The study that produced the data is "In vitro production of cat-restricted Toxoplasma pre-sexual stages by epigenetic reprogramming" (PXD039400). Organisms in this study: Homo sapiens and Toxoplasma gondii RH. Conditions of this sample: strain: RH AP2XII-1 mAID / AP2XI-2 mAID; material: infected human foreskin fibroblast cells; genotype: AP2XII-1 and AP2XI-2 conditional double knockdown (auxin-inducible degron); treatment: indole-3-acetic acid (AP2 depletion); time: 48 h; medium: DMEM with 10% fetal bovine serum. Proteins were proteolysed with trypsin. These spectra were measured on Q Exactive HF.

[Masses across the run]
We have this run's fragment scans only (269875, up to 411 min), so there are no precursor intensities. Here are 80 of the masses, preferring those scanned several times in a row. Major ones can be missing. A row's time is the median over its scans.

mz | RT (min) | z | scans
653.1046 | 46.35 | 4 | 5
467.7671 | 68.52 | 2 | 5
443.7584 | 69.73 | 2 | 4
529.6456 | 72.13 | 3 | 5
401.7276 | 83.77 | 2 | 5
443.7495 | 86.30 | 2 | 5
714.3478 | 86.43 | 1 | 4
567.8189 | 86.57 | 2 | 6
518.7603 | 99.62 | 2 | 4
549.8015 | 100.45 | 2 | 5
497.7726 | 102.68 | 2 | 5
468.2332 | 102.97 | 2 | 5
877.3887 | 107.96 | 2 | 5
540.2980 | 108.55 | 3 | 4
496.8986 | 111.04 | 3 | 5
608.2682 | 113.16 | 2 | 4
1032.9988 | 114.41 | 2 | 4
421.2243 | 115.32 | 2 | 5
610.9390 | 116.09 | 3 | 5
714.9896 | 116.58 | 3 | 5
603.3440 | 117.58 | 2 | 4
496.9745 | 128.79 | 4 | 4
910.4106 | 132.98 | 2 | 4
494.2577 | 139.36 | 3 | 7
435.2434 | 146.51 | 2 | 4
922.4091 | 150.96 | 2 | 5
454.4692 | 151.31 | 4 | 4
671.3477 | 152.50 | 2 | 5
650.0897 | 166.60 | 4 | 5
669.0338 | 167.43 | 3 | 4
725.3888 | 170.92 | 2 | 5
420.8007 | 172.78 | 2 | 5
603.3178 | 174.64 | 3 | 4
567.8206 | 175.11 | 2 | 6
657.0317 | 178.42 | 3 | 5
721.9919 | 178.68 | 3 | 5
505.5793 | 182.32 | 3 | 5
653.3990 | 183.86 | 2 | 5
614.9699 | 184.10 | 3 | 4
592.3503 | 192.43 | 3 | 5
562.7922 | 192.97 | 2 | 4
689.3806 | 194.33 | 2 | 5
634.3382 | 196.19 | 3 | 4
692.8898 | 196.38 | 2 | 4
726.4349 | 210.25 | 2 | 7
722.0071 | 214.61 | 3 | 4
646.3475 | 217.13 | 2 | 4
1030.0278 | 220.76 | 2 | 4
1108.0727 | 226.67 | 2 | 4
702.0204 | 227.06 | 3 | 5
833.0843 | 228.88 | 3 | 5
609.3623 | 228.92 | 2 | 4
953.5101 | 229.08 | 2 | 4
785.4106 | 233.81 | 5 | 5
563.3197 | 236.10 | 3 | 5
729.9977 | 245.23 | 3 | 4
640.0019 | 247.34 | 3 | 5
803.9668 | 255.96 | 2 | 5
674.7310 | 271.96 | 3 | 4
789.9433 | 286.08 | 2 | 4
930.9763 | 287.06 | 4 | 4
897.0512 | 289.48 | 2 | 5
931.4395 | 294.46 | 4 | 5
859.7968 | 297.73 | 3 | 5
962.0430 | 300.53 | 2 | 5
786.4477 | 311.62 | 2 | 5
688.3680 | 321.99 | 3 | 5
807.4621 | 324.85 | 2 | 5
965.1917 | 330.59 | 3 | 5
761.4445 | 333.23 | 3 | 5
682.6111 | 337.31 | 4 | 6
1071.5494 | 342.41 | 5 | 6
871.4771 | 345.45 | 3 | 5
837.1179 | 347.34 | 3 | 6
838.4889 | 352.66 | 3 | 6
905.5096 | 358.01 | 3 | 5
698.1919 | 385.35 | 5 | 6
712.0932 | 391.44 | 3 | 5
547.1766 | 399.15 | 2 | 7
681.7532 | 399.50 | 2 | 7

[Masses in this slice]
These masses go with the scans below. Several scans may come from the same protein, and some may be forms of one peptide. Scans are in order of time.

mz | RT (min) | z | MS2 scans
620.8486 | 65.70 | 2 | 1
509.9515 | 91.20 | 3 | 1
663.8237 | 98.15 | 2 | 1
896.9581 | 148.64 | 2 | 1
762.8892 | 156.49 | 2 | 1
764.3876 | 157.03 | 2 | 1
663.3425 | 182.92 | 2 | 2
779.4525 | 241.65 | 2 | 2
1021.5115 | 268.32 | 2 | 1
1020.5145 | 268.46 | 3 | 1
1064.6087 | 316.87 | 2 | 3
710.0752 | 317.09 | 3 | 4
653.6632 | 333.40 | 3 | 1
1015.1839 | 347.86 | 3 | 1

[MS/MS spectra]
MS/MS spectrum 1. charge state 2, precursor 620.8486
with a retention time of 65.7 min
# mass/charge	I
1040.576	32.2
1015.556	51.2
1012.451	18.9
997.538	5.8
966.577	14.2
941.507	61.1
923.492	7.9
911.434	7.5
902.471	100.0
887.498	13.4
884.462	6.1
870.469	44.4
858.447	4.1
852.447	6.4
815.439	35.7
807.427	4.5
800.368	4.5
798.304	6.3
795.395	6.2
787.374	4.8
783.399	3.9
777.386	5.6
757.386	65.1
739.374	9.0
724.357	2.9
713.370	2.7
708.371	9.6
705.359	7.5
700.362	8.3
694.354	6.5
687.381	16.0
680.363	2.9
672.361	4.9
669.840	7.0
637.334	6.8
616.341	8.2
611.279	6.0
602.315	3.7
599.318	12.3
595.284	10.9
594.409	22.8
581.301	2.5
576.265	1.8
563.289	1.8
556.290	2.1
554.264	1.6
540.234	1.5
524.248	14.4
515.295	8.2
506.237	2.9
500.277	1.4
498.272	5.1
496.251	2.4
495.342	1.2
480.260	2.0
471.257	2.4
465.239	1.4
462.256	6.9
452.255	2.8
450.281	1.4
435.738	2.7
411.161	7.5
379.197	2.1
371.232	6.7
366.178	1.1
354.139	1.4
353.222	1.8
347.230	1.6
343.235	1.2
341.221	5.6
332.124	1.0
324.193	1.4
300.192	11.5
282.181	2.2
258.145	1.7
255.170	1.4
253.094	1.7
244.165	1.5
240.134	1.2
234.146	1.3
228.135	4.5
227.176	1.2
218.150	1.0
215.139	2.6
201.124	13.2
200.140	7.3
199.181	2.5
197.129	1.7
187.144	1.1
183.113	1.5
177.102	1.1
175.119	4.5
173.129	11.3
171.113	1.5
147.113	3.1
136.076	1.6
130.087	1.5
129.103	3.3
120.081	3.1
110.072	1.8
Interpretation: SLVAIGTHDLSK, probability 99%
Peaks accounted for: y1 +K at 147.113 | y2 +S at 234.146 | y3 +L at 347.230 | y4 +D at 462.256 | y5 +H at 599.318 | y6 +T at 700.362 | y7 +G at 757.386 | y7++ at 379.197 | y8 +I at 870.469 | y8++ at 435.738 | y9 +A at 941.507 | y9++ at 471.257 | y10 +V at 1040.576 | b2 +SL at 201.124 | b3 +V at 300.192 | b4 +A at 371.232 | y1-H2O at 129.103 | y1-NH3 at 130.087 | y5-H2O at 581.301 | y7-H2O at 739.374 | y9-H2O at 923.492 | b2-H2O at 183.113 | b3-H2O at 282.181 | b4-H2O at 353.222 | a2 at 173.129 | a4 at 343.235 | internal THD at 354.139 | internal HDL at 366.178 | internal GTHD at 411.161 | H immonium at 110.072
Likely co-fragmented peptide: NLLSGAATPSGVR (2+), giving y1 at 175.119 | b2 at 228.135 | b3 at 341.221 | y5 at 515.295 | y6 at 616.341 | y7 at 687.381 | y9 at 815.439 | y10 at 902.471 | y11 at 1015.556

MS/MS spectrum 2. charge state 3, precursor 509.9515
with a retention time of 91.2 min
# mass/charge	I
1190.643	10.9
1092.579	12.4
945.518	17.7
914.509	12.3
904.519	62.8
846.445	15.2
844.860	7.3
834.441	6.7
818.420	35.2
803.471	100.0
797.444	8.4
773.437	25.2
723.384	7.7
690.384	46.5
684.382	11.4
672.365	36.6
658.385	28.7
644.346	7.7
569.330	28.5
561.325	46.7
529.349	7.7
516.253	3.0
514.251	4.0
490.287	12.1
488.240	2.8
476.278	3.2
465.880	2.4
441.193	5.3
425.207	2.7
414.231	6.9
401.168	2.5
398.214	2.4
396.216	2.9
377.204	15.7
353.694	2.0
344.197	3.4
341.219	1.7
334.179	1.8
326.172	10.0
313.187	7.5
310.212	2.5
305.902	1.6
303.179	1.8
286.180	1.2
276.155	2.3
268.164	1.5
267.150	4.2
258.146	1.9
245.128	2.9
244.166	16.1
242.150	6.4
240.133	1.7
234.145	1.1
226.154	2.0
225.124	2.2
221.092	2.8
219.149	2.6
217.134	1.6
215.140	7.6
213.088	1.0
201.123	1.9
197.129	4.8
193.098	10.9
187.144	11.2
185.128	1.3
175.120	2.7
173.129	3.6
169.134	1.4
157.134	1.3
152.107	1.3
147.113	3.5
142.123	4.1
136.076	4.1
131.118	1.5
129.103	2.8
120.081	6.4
Interpretation: IQPPFVYDARPPK, probability 85%
Peaks accounted for: y1 +K at 147.113 | y2 +P at 244.166 | y3 +P at 341.219 | y7 at 846.445 | y8 +V at 945.518 | y9 +F at 1092.579 | b2 +IQ at 242.150 | y1-H2O at 129.103 | y2-H2O at 226.154 | b2-NH3 at 225.124 | F immonium at 120.081 | Y immonium at 136.076

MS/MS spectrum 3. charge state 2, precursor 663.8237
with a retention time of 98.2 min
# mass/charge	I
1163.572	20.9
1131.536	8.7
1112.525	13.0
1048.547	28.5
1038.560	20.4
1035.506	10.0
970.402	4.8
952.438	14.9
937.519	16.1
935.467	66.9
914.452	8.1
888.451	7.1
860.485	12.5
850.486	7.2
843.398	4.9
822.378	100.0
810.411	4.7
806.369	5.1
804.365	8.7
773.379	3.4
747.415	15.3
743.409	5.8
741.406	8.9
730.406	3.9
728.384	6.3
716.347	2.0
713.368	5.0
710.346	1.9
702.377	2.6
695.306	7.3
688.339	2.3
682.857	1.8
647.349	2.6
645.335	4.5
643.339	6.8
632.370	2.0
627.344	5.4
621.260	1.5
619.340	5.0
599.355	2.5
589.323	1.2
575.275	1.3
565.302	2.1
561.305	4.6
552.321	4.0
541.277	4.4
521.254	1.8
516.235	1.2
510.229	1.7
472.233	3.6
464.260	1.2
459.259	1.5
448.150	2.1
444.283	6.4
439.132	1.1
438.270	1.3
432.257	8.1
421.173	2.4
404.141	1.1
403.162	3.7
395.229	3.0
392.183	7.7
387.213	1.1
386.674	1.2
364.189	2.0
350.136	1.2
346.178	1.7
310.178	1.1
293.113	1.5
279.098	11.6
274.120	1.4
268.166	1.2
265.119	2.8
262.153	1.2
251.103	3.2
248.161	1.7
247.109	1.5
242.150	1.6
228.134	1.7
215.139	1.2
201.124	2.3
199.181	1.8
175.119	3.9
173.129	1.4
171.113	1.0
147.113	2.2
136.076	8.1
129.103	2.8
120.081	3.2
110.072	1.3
Interpretation: YDLLC(cam)TEGISR, probability 99%
Peaks accounted for: y1 +R at 175.119 | y2 +S at 262.153 | y4 +GI at 432.257 | y5 +E at 561.305 | y7 +C(cam)T at 822.378 | y8 +L at 935.467 | y9 +L at 1048.547 | y10 +D at 1163.572 | b2 +YD at 279.098 | b3 +L at 392.183 | y7-H2O at 804.365 | a2 at 251.103 | a3 at 364.189 | internal GI at 171.113 | internal IS-CO at 173.129 | internal IS at 201.124 | internal LC(cam) at 274.120 | internal C(cam)TEG at 448.150 | Y immonium at 136.076

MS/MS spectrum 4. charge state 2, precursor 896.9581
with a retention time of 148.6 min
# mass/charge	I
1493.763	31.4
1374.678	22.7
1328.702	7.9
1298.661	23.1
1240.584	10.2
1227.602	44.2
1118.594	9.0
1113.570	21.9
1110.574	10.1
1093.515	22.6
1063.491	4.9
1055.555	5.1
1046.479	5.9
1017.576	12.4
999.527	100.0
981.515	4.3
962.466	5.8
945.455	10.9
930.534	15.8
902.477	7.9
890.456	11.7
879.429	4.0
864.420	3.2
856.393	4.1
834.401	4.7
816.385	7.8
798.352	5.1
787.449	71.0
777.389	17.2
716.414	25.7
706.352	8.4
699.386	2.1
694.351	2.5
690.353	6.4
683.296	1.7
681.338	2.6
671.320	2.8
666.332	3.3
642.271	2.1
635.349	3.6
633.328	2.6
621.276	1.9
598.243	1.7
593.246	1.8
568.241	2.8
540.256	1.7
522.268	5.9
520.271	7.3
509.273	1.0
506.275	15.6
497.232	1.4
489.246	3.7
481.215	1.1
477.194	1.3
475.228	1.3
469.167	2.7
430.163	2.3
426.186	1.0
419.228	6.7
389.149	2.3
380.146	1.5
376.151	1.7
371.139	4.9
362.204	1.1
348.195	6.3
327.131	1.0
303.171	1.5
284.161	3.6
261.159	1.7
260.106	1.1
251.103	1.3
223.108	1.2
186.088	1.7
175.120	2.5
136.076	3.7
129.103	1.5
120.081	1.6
Interpretation: ALYAFNNPDAPLPAYR, probability 99%
Peaks accounted for: y1 +R at 175.120 | y4 +PAY at 506.275 | y6 +PL at 716.414 | y7 +A at 787.449 | y8 +D at 902.477 | y9 +P at 999.527 | y10 +N at 1113.570 | y11 +N at 1227.602 | y12 +F at 1374.678 | b3 +ALY at 348.195 | b4 +A at 419.228 | y4-NH3 at 489.246 | y6-NH3 at 699.386 | y9-H2O at 981.515 | internal NPD at 327.131 | F immonium at 120.081 | Y immonium at 136.076

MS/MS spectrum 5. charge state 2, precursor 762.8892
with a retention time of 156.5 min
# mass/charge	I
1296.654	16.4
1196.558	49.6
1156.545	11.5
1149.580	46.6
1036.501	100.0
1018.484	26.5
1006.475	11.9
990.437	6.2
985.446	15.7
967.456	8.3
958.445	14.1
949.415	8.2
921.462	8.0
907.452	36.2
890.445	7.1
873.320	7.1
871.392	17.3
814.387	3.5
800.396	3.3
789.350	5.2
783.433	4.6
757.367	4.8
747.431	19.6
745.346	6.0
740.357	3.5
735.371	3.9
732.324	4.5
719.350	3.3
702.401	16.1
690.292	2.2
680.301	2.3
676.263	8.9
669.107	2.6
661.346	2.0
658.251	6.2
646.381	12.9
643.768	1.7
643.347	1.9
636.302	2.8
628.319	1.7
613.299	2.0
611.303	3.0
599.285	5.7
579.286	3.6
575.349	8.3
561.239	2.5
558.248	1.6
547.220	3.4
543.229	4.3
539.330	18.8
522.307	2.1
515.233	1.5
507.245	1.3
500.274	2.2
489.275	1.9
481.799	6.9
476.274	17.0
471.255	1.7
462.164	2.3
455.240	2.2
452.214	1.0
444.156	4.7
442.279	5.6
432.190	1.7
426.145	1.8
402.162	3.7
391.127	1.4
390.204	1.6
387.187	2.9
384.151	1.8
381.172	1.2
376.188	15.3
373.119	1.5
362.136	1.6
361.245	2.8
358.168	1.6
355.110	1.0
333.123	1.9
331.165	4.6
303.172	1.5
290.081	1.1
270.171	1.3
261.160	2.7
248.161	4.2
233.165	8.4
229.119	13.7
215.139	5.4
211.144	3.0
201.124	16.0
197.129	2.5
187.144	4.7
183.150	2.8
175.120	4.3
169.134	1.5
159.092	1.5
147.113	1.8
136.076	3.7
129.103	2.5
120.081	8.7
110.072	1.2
Interpretation: DIFIEC(cam)TAVDITK, probability 99%
Peaks accounted for: y1 +K at 147.113 | y2 +T at 248.161 | y3 +I at 361.245 | y4 +D at 476.274 | y5 +V at 575.349 | y6 +A at 646.381 | y7 +T at 747.431 | y8 +C(cam) at 907.452 | y9 +E at 1036.501 | y10 +I at 1149.580 | y11 +F at 1296.654 | b2 +DI at 229.119 | b3 +F at 376.188 | b4 +I at 489.275 | y1-H2O at 129.103 | y9-H2O at 1018.484 | b4-H2O at 471.255 | a2 at 201.124 | internal IT-CO at 187.144 | internal IT-H2O at 197.129 | internal IT at 215.139 | internal IF-CO at 233.165 | internal IF at 261.160 | internal EC(cam) at 290.081 | internal C(cam)TA at 333.123 | internal EC(cam)T-H2O at 373.119 | internal TAVD at 387.187 | internal FIE at 390.204 | internal EC(cam)T at 391.127 | internal EC(cam)TA at 462.164 | F immonium at 120.081
Likely co-fragmented peptide: LASC(cam)HYLDGLPTSGGGSSFGFR (3+), giving y1 at 175.120 | b4 at 432.190 | y7 at 757.367 | y8 at 814.387 | y10 at 958.445 | y12 at 1156.545

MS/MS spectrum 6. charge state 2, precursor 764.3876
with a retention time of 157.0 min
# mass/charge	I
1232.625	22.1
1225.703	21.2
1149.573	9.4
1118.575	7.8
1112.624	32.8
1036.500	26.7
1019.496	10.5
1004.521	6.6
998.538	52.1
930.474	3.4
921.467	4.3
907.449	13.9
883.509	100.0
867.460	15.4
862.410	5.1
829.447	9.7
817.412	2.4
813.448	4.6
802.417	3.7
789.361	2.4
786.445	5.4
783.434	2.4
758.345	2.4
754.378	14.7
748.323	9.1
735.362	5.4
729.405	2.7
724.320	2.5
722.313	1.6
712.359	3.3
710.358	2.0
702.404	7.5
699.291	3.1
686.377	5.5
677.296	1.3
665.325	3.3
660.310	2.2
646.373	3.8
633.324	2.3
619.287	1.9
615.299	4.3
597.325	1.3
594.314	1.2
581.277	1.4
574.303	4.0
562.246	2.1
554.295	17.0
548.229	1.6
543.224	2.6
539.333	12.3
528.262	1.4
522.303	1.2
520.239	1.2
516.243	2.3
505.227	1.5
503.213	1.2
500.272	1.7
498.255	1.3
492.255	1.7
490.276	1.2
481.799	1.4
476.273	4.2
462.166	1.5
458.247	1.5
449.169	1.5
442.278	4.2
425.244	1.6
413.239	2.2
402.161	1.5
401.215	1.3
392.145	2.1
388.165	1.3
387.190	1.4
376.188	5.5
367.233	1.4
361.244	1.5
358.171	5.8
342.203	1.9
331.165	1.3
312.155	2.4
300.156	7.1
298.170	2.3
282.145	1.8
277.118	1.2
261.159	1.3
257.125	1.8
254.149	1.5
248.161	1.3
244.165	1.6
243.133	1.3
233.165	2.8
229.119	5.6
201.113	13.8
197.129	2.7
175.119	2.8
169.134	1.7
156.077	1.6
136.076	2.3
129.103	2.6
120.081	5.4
Interpretation: DIFIEC(cam)TAVDITK at M+3, probability 90%
Peaks accounted for: y2 +TK at 248.161 | y3 +I at 361.244 | y4 +D at 476.273 | y6 +AV at 646.373 | y8 +C(cam)T at 907.449 | y9 +E at 1036.500 | y10 +I at 1149.573 | b2 +DI at 229.119 | b3 +F at 376.188 | y1-H2O at 129.103 | prec-NH3++ at 754.378 | F immonium at 120.081

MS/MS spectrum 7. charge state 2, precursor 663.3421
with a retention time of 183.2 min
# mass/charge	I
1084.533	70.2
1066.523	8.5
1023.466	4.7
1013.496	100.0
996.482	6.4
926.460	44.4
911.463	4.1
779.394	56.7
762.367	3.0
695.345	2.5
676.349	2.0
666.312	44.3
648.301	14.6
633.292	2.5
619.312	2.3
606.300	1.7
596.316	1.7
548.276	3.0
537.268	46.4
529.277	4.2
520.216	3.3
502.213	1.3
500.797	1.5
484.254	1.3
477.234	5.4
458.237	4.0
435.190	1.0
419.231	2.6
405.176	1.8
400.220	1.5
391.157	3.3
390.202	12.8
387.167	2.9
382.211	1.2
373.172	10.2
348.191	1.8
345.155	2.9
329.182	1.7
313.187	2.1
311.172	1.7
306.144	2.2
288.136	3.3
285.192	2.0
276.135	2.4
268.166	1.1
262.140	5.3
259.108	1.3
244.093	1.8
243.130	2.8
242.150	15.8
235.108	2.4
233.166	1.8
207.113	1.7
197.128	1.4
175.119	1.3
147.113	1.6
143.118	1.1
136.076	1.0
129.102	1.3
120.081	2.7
Interpretation: AGLASFIEFQDK, probability 99%
Peaks accounted for: y1 +K at 147.113 | y2 +D at 262.140 | y3 +Q at 390.202 | y4 +F at 537.268 | y5 +E at 666.312 | y6 +I at 779.394 | y7 +F at 926.460 | y8 +S at 1013.496 | y9 +A at 1084.533 | b3 +AGL at 242.150 | b4 +A at 313.187 | b5 +S at 400.220 | y1-H2O at 129.102 | y3-NH3 at 373.172 | y5-H2O at 648.301 | y6-NH3 at 762.367 | y9-H2O at 1066.523 | y11-NH3++ at 619.312 | b5-H2O at 382.211 | b6-H2O at 529.277 | a4 at 285.192 | internal SF-CO at 207.113 | internal SF at 235.108 | internal QD at 244.093 | internal FQ at 276.135 | internal ASF-H2O at 288.136 | internal ASF at 306.144 | internal GLAS at 329.182 | internal SFI at 348.191 | internal EFQ-H2O at 387.167 | internal EFQ at 405.176 | internal LASF at 419.231 | internal SFIE at 477.234 | F immonium at 120.081

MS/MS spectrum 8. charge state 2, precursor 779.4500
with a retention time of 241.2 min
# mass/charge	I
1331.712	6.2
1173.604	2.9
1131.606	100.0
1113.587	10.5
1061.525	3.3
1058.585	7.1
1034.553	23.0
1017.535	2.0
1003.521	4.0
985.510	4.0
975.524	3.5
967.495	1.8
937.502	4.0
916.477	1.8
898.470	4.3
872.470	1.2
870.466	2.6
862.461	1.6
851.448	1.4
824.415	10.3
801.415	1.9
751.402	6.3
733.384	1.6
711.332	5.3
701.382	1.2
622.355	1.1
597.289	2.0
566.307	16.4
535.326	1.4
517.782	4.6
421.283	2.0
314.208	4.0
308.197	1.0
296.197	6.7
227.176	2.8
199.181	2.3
Interpretation: ILSLPPIINSEFSK, probability 99%
Peaks accounted for: y5 at 597.289 | y6 +N at 711.332 | y7 +I at 824.415 | y8 +I at 937.502 | y9 +P at 1034.553 | y9++ at 517.782 | y10 +P at 1131.606 | y10++ at 566.307 | y12 +SL at 1331.712 | b2 +IL at 227.176 | b3 +S at 314.208 | y9-NH3 at 1017.535 | y10-H2O at 1113.587 | b3-H2O at 296.197 | a2 at 199.181 | internal LPP at 308.197 | internal LPPI at 421.283 | internal PPIIN at 535.326 | internal PPIINS at 622.355

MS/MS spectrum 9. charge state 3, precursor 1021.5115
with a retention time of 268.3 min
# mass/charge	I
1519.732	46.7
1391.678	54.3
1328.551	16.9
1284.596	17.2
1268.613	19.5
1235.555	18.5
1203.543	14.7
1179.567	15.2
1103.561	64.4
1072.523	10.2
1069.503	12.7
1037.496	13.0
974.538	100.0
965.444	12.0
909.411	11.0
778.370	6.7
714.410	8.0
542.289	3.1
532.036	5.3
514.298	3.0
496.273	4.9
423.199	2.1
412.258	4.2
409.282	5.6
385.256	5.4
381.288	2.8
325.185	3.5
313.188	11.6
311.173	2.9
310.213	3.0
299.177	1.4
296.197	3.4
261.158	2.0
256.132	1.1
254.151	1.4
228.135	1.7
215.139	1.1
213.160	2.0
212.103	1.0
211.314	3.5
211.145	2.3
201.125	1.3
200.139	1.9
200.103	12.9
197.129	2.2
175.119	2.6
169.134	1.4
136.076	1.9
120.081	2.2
Interpretation: AQIVLN(deam)TLAAM(ox)FSEYC(cam)KEPYTVEPIR at M+2, probability 75%; alternatively AQIVLNTLAAM(ox)FSEYC(cam)KEPYTVEPIR at M+3, probability 15%
The extra dalton could be deamidation or an isotope peak.
Peaks accounted for (top candidate): y1 +R at 175.119 | y3 +PI at 385.256 | y4 +E at 514.298 | y6 +TV at 714.410 | y8 +PY at 974.538 | y9 +E at 1103.561 | y11 +C(cam)K at 1391.678 | y21++ at 1268.613 | b2 +AQ at 200.103 | b3 +I at 313.188 | b4 +V at 412.258 | internal TL-H2O at 197.129 | internal TV at 201.125 | internal PI at 211.145 | internal IV at 213.160 | internal TL at 215.139 | F immonium at 120.081 | Y immonium at 136.076

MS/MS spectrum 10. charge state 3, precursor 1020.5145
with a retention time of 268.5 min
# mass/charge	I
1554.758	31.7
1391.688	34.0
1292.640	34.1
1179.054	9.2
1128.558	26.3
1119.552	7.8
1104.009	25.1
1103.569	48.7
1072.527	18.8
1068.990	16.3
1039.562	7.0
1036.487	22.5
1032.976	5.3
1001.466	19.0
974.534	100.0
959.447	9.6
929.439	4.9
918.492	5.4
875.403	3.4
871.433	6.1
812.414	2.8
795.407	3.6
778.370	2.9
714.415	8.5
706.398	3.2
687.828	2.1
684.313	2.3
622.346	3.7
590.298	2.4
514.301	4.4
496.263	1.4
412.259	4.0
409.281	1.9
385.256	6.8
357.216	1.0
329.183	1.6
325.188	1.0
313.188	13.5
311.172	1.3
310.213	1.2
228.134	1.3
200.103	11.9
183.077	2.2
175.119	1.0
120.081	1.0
Interpretation: AQIVLNTLAAM(ox)FSEYC(cam)KEPYTVEPIR, probability 99%
Peaks accounted for: y1 +R at 175.119 | y3 +PI at 385.256 | y4 +E at 514.301 | y6 +TV at 714.415 | y8 +PY at 974.534 | y9 +E at 1103.569 | y11 +C(cam)K at 1391.688 | y12 +Y at 1554.758 | y15++ +FSE at 959.447 | y16++ +M(ox) at 1032.976 | y18++ +AA at 1104.009 | b2 +AQ at 200.103 | b3 +I at 313.188 | b4 +V at 412.259 | b2-NH3 at 183.077 | b6-NH3 at 622.346 | internal LN at 228.134 | internal LNT-H2O at 311.172 | internal LNT at 329.183 | internal TLAA at 357.216 | F immonium at 120.081

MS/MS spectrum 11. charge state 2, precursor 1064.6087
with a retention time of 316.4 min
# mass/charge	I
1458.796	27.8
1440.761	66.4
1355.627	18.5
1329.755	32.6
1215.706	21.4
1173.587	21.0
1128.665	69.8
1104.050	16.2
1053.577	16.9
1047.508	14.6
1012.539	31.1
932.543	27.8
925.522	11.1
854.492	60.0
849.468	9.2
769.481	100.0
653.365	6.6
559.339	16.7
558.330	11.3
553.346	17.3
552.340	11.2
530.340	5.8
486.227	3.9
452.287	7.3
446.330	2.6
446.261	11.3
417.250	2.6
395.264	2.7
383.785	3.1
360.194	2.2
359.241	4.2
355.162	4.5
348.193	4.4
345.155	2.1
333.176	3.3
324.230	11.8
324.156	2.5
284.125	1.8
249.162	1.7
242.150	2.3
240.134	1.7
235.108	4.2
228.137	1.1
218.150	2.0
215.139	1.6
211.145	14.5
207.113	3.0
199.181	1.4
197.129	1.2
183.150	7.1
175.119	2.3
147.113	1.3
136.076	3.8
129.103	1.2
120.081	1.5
Interpretation: AYLPLIQNSPVYPLILDAK, probability 99%
Peaks accounted for: y1 +K at 147.113 | y2 +A at 218.150 | y3 +D at 333.176 | y4 +L at 446.261 | y5 +I at 559.339 | y7 +PL at 769.481 | y8 +Y at 932.543 | y10 +PV at 1128.665 | y11 +S at 1215.706 | y12 +N at 1329.755 | b2 +AY at 235.108 | b3 +L at 348.193 | b5 +PL at 558.330 | y1-H2O at 129.103 | y13-NH3 at 1440.761 | a2 at 207.113 | internal LP-CO at 183.150 | internal PV at 197.129 | internal LP at 211.145 | internal IQ at 242.150 | internal LPL at 324.230 | internal PVY at 360.194 | internal PLIQ at 452.287 | internal PLILD at 552.340 | internal PLIQNS at 653.365 | Y immonium at 136.076

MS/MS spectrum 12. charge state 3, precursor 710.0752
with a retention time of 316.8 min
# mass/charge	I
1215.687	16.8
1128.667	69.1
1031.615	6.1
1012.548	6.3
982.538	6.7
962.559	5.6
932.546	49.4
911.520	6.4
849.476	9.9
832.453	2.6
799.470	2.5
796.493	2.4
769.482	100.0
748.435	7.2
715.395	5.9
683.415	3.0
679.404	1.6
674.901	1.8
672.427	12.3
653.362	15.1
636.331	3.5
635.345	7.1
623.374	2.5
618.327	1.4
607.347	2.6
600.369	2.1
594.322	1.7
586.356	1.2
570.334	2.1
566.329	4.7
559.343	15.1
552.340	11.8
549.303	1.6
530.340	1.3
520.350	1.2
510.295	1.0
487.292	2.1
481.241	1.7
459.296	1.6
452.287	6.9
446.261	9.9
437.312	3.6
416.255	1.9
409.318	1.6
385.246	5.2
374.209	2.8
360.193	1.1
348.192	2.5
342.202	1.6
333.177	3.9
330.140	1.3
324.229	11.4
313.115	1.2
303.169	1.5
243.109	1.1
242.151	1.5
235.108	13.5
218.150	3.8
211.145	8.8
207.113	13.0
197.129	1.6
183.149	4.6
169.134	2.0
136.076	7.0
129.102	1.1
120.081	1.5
The same neutral mass as scan 11, at another charge and at about the same time. The peaks in common include scan 11's b3, y2, y3, y4, y5, y7, y8 and y10.
Interpretation: AYLPLIQNSPVYPLILDAK, probability 99%
Peaks accounted for: y2 +AK at 218.150 | y3 +D at 333.177 | y4 +L at 446.261 | y5 +I at 559.343 | y6 +L at 672.427 | y7 +P at 769.482 | y7++ at 385.246 | y8 +Y at 932.546 | y9 +V at 1031.615 | y10 +P at 1128.667 | b2 +AY at 235.108 | b3 +L at 348.192 | b7 at 799.470 | y1-H2O at 129.102 | b9-H2O at 982.538 | a2 at 207.113 | internal PV-CO at 169.134 | internal LP-CO at 183.149 | internal PV at 197.129 | internal LP at 211.145 | internal IQ at 242.151 | internal QN at 243.109 | internal LPL at 324.229 | internal QNS at 330.140 | internal ILD at 342.202 | internal PVY at 360.193 | internal YLP at 374.209 | internal LPLI at 437.312 | internal PLIQ at 452.287 | internal YLPL at 487.292 | internal PLILD at 552.340 | internal PLIQN at 566.329 | internal PLILDA at 623.374 | internal PLIQNS at 653.362 | internal PVYPLI at 683.415 | Y immonium at 136.076

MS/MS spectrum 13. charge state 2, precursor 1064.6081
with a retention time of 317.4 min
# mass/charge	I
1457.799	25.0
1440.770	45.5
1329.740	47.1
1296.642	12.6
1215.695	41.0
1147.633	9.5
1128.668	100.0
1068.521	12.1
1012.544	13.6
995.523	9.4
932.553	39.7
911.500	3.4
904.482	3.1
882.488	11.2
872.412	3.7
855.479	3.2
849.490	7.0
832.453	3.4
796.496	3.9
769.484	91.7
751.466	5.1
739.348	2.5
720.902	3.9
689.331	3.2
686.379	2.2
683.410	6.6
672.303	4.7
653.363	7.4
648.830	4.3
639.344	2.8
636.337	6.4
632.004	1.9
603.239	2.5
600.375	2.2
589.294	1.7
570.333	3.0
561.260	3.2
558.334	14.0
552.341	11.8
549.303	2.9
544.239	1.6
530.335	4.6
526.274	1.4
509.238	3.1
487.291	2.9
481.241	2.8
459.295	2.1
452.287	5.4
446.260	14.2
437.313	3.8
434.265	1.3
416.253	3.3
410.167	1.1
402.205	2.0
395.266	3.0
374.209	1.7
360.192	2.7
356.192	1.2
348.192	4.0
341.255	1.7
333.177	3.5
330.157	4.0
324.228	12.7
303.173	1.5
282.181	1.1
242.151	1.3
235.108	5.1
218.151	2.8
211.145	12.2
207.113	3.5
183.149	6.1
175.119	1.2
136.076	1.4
The same precursor as scan 11. The peaks in common include that scan's y2, y3, y4, y7, y8, y10, y11 and y12.
Interpretation: AYLPLIQNSPVYPLILDAK, probability 99%
Peaks accounted for: y2 +AK at 218.151 | y3 +D at 333.177 | y4 +L at 446.260 | y7 +PLI at 769.484 | y8 +Y at 932.553 | y10 +PV at 1128.668 | y11 +S at 1215.695 | y12 +N at 1329.740 | y13 +Q at 1457.799 | b2 +AY at 235.108 | b3 +L at 348.192 | b5 +PL at 558.334 | y7-H2O at 751.466 | y13-NH3 at 1440.770 | a2 at 207.113 | a5 at 530.335 | internal LP-CO at 183.149 | internal LP at 211.145 | internal IQ at 242.151 | internal LPL at 324.228 | internal IQN at 356.192 | internal PVY at 360.192 | internal YLP at 374.209 | internal LPLI at 437.313 | internal PLIQ at 452.287 | internal YLPL at 487.291 | internal PLILD at 552.341 | internal PVYPL at 570.333 | internal PLIQNS at 653.363 | internal PVYPLI at 683.410 | Y immonium at 136.076

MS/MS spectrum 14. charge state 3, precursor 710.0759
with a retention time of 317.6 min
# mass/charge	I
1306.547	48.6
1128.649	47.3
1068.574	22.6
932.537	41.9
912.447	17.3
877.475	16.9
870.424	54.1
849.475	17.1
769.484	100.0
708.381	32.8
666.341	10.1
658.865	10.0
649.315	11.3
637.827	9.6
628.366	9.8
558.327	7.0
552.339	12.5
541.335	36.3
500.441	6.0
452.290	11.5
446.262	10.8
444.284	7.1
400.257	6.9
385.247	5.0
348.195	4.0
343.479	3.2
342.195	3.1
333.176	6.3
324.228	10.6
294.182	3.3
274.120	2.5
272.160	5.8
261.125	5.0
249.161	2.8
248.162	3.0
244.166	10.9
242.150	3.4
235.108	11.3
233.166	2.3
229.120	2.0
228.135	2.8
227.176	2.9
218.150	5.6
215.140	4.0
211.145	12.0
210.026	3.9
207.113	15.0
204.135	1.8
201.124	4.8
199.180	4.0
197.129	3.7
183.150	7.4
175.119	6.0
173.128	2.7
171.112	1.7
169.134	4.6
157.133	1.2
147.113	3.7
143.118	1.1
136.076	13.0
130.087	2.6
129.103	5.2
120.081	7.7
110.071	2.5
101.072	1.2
The same precursor as scan 12. Shared peaks include that scan's b3, y2, y3, y4, y7, y7++, y8 and y10.
Interpretation: AYLPLIQNSPVYPLILDAK, probability 99%
Peaks accounted for: y1 +K at 147.113 | y2 +A at 218.150 | y3 +D at 333.176 | y4 +L at 446.262 | y7 +PLI at 769.484 | y7++ at 385.247 | y8 +Y at 932.537 | y10 +PV at 1128.649 | b2 +AY at 235.108 | b3 +L at 348.195 | b5 +PL at 558.327 | y1-H2O at 129.103 | y1-NH3 at 130.087 | y2-NH3 at 201.124 | y5-H2O at 541.335 | a2 at 207.113 | internal PV-CO at 169.134 | internal LP-CO at 183.150 | internal PV at 197.129 | internal LI-CO at 199.180 | internal LP at 211.145 | internal LI at 227.176 | internal LD at 229.120 | internal IQ at 242.150 | internal YP at 261.125 | internal LPL at 324.228 | internal PLIQ at 452.290 | internal PLILD at 552.339 | Q immonium at 101.072 | Y immonium at 136.076

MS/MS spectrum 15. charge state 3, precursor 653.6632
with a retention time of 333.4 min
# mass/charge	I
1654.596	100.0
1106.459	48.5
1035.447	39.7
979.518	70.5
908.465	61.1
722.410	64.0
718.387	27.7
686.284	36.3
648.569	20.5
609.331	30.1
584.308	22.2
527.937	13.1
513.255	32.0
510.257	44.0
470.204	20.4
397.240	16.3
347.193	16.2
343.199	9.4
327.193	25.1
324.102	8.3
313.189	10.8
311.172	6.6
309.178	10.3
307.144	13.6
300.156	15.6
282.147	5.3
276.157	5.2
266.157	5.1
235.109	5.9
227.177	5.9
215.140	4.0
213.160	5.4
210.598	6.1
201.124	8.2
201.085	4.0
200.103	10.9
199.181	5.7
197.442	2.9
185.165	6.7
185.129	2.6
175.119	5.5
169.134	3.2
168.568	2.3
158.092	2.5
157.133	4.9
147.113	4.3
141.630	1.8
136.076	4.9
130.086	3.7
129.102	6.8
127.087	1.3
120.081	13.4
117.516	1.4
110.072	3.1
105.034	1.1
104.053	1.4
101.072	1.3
Interpretation: AQIVLNTLAAMFSEYC(cam)K, probability 99%
Peaks accounted for: y1 +K at 147.113 | y2 +C(cam) at 307.144 | y3 +Y at 470.204 | y5 +SE at 686.284 | y8 +AMF at 1035.447 | y9 +A at 1106.459 | b2 +AQ at 200.103 | b3 +I at 313.189 | y1-H2O at 129.102 | y1-NH3 at 130.086 | b7-H2O at 722.410 | Q immonium at 101.072 | M immonium at 104.053 | F immonium at 120.081 | Y immonium at 136.076

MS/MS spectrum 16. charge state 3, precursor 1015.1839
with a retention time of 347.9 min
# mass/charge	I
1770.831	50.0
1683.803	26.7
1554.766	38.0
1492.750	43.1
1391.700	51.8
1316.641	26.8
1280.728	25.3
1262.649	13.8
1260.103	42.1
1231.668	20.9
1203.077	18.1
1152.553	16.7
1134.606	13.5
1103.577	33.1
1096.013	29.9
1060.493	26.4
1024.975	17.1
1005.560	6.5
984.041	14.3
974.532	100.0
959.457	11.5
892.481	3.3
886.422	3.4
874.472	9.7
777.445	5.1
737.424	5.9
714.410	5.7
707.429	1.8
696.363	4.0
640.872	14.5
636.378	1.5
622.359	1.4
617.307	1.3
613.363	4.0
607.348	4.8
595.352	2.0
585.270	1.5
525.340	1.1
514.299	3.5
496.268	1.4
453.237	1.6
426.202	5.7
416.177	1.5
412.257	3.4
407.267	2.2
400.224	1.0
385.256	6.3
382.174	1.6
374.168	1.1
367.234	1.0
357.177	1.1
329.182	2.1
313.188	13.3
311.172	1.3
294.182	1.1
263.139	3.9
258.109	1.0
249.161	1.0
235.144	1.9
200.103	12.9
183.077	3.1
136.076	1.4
Relative to scan 10, the neutral mass is about 15.99 Da lighter. The peaks in common include scan 10's y3, y4, y6, y8, y9, y11, y12 and y15++. Moved by the same mass, divided by the ion's charge: that scan's y16++ to 1024.975, y18++ to 1096.013.
Interpretation: AQIVLNTLAAMFSEYC(cam)KEPYTVEPIR, probability 99%
Peaks accounted for: y3 +PIR at 385.256 | y4 +E at 514.299 | y5 +V at 613.363 | y6 +T at 714.410 | y8 +PY at 974.532 | y9 +E at 1103.577 | y10 +K at 1231.668 | y11 +C(cam) at 1391.700 | y12 +Y at 1554.766 | y13 +E at 1683.803 | y14 +S at 1770.831 | y15++ +F at 959.457 | y16++ +M at 1024.975 | y17++ +A at 1060.493 | y18++ +A at 1096.013 | y19++ +L at 1152.553 | y20++ +T at 1203.077 | y21++ +N at 1260.103 | y22++ +L at 1316.641 | b2 +AQ at 200.103 | b3 +I at 313.188 | b4 +V at 412.257 | b5 +L at 525.340 | y5-H2O at 595.352 | b2-NH3 at 183.077 | b6-NH3 at 622.359 | internal LNT-H2O at 311.172 | internal LNT at 329.182 | Y immonium at 136.076
Likely co-fragmented peptide: SGSAADTQAVADAVTYQLGFHSIELNEPPLVHTAASLFK (4+), giving y2 at 294.182 | b5 at 374.168 | y3 at 407.267 | y7 at 737.424 | y12 at 1280.728

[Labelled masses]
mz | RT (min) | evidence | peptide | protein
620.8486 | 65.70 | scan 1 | SLVAIGTHDLSK | phenylalanine--tRNA ligase (A0A7J6JV48)
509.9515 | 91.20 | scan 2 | IQPPFVYDARPPK | phenylalanine--tRNA ligase (A0A7J6JV48)
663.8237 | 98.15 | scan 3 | YDLLC(cam)TEGISR | phenylalanine--tRNA ligase (A0A7J6JV48)
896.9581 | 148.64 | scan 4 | ALYAFNNPDAPLPAYR | phenylalanine--tRNA ligase (A0A7J6JV48)
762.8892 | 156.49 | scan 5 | DIFIEC(cam)TAVDITK | phenylalanine--tRNA ligase (A0A7J6JV48)
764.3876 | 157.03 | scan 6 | DIFIEC(cam)TAVDITK at M+3 | phenylalanine--tRNA ligase (A0A7J6JV48)
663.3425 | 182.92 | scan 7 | AGLASFIEFQDK | phenylalanine--tRNA ligase (A0A7J6JV48)
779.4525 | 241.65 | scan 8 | ILSLPPIINSEFSK | phenylalanine--tRNA ligase (A0A7J6JV48)
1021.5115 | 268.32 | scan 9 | AQIVLN(deam)TLAAM(ox)FSEYC(cam)KEPYTVEPIR at M+2 (uncertain) | phenylalanine--tRNA ligase (A0A7J6JV48)
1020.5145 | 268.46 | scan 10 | AQIVLNTLAAM(ox)FSEYC(cam)KEPYTVEPIR | phenylalanine--tRNA ligase (A0A7J6JV48)
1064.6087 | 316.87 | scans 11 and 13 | AYLPLIQNSPVYPLILDAK | phenylalanine--tRNA ligase (A0A7J6JV48)
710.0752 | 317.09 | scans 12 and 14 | AYLPLIQNSPVYPLILDAK | phenylalanine--tRNA ligase (A0A7J6JV48)
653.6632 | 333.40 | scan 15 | AQIVLNTLAAMFSEYC(cam)K | phenylalanine--tRNA ligase (A0A7J6JV48)
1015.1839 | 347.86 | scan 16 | AQIVLNTLAAMFSEYC(cam)KEPYTVEPIR | phenylalanine--tRNA ligase (A0A7J6JV48)

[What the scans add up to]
- Scans 1, 2, 3, 4, 5, 6, 7, 8, 9, 10, 11, 12, 13, 14, 15 and 16: 10 peptides of phenylalanine--tRNA ligase (TGRH88_048350, A0A7J6JV48, Toxoplasma gondii). These scans cover residues 60-86, 122-133, 143-167, 197-215, 218-231 and 238-276 of its 675 residues.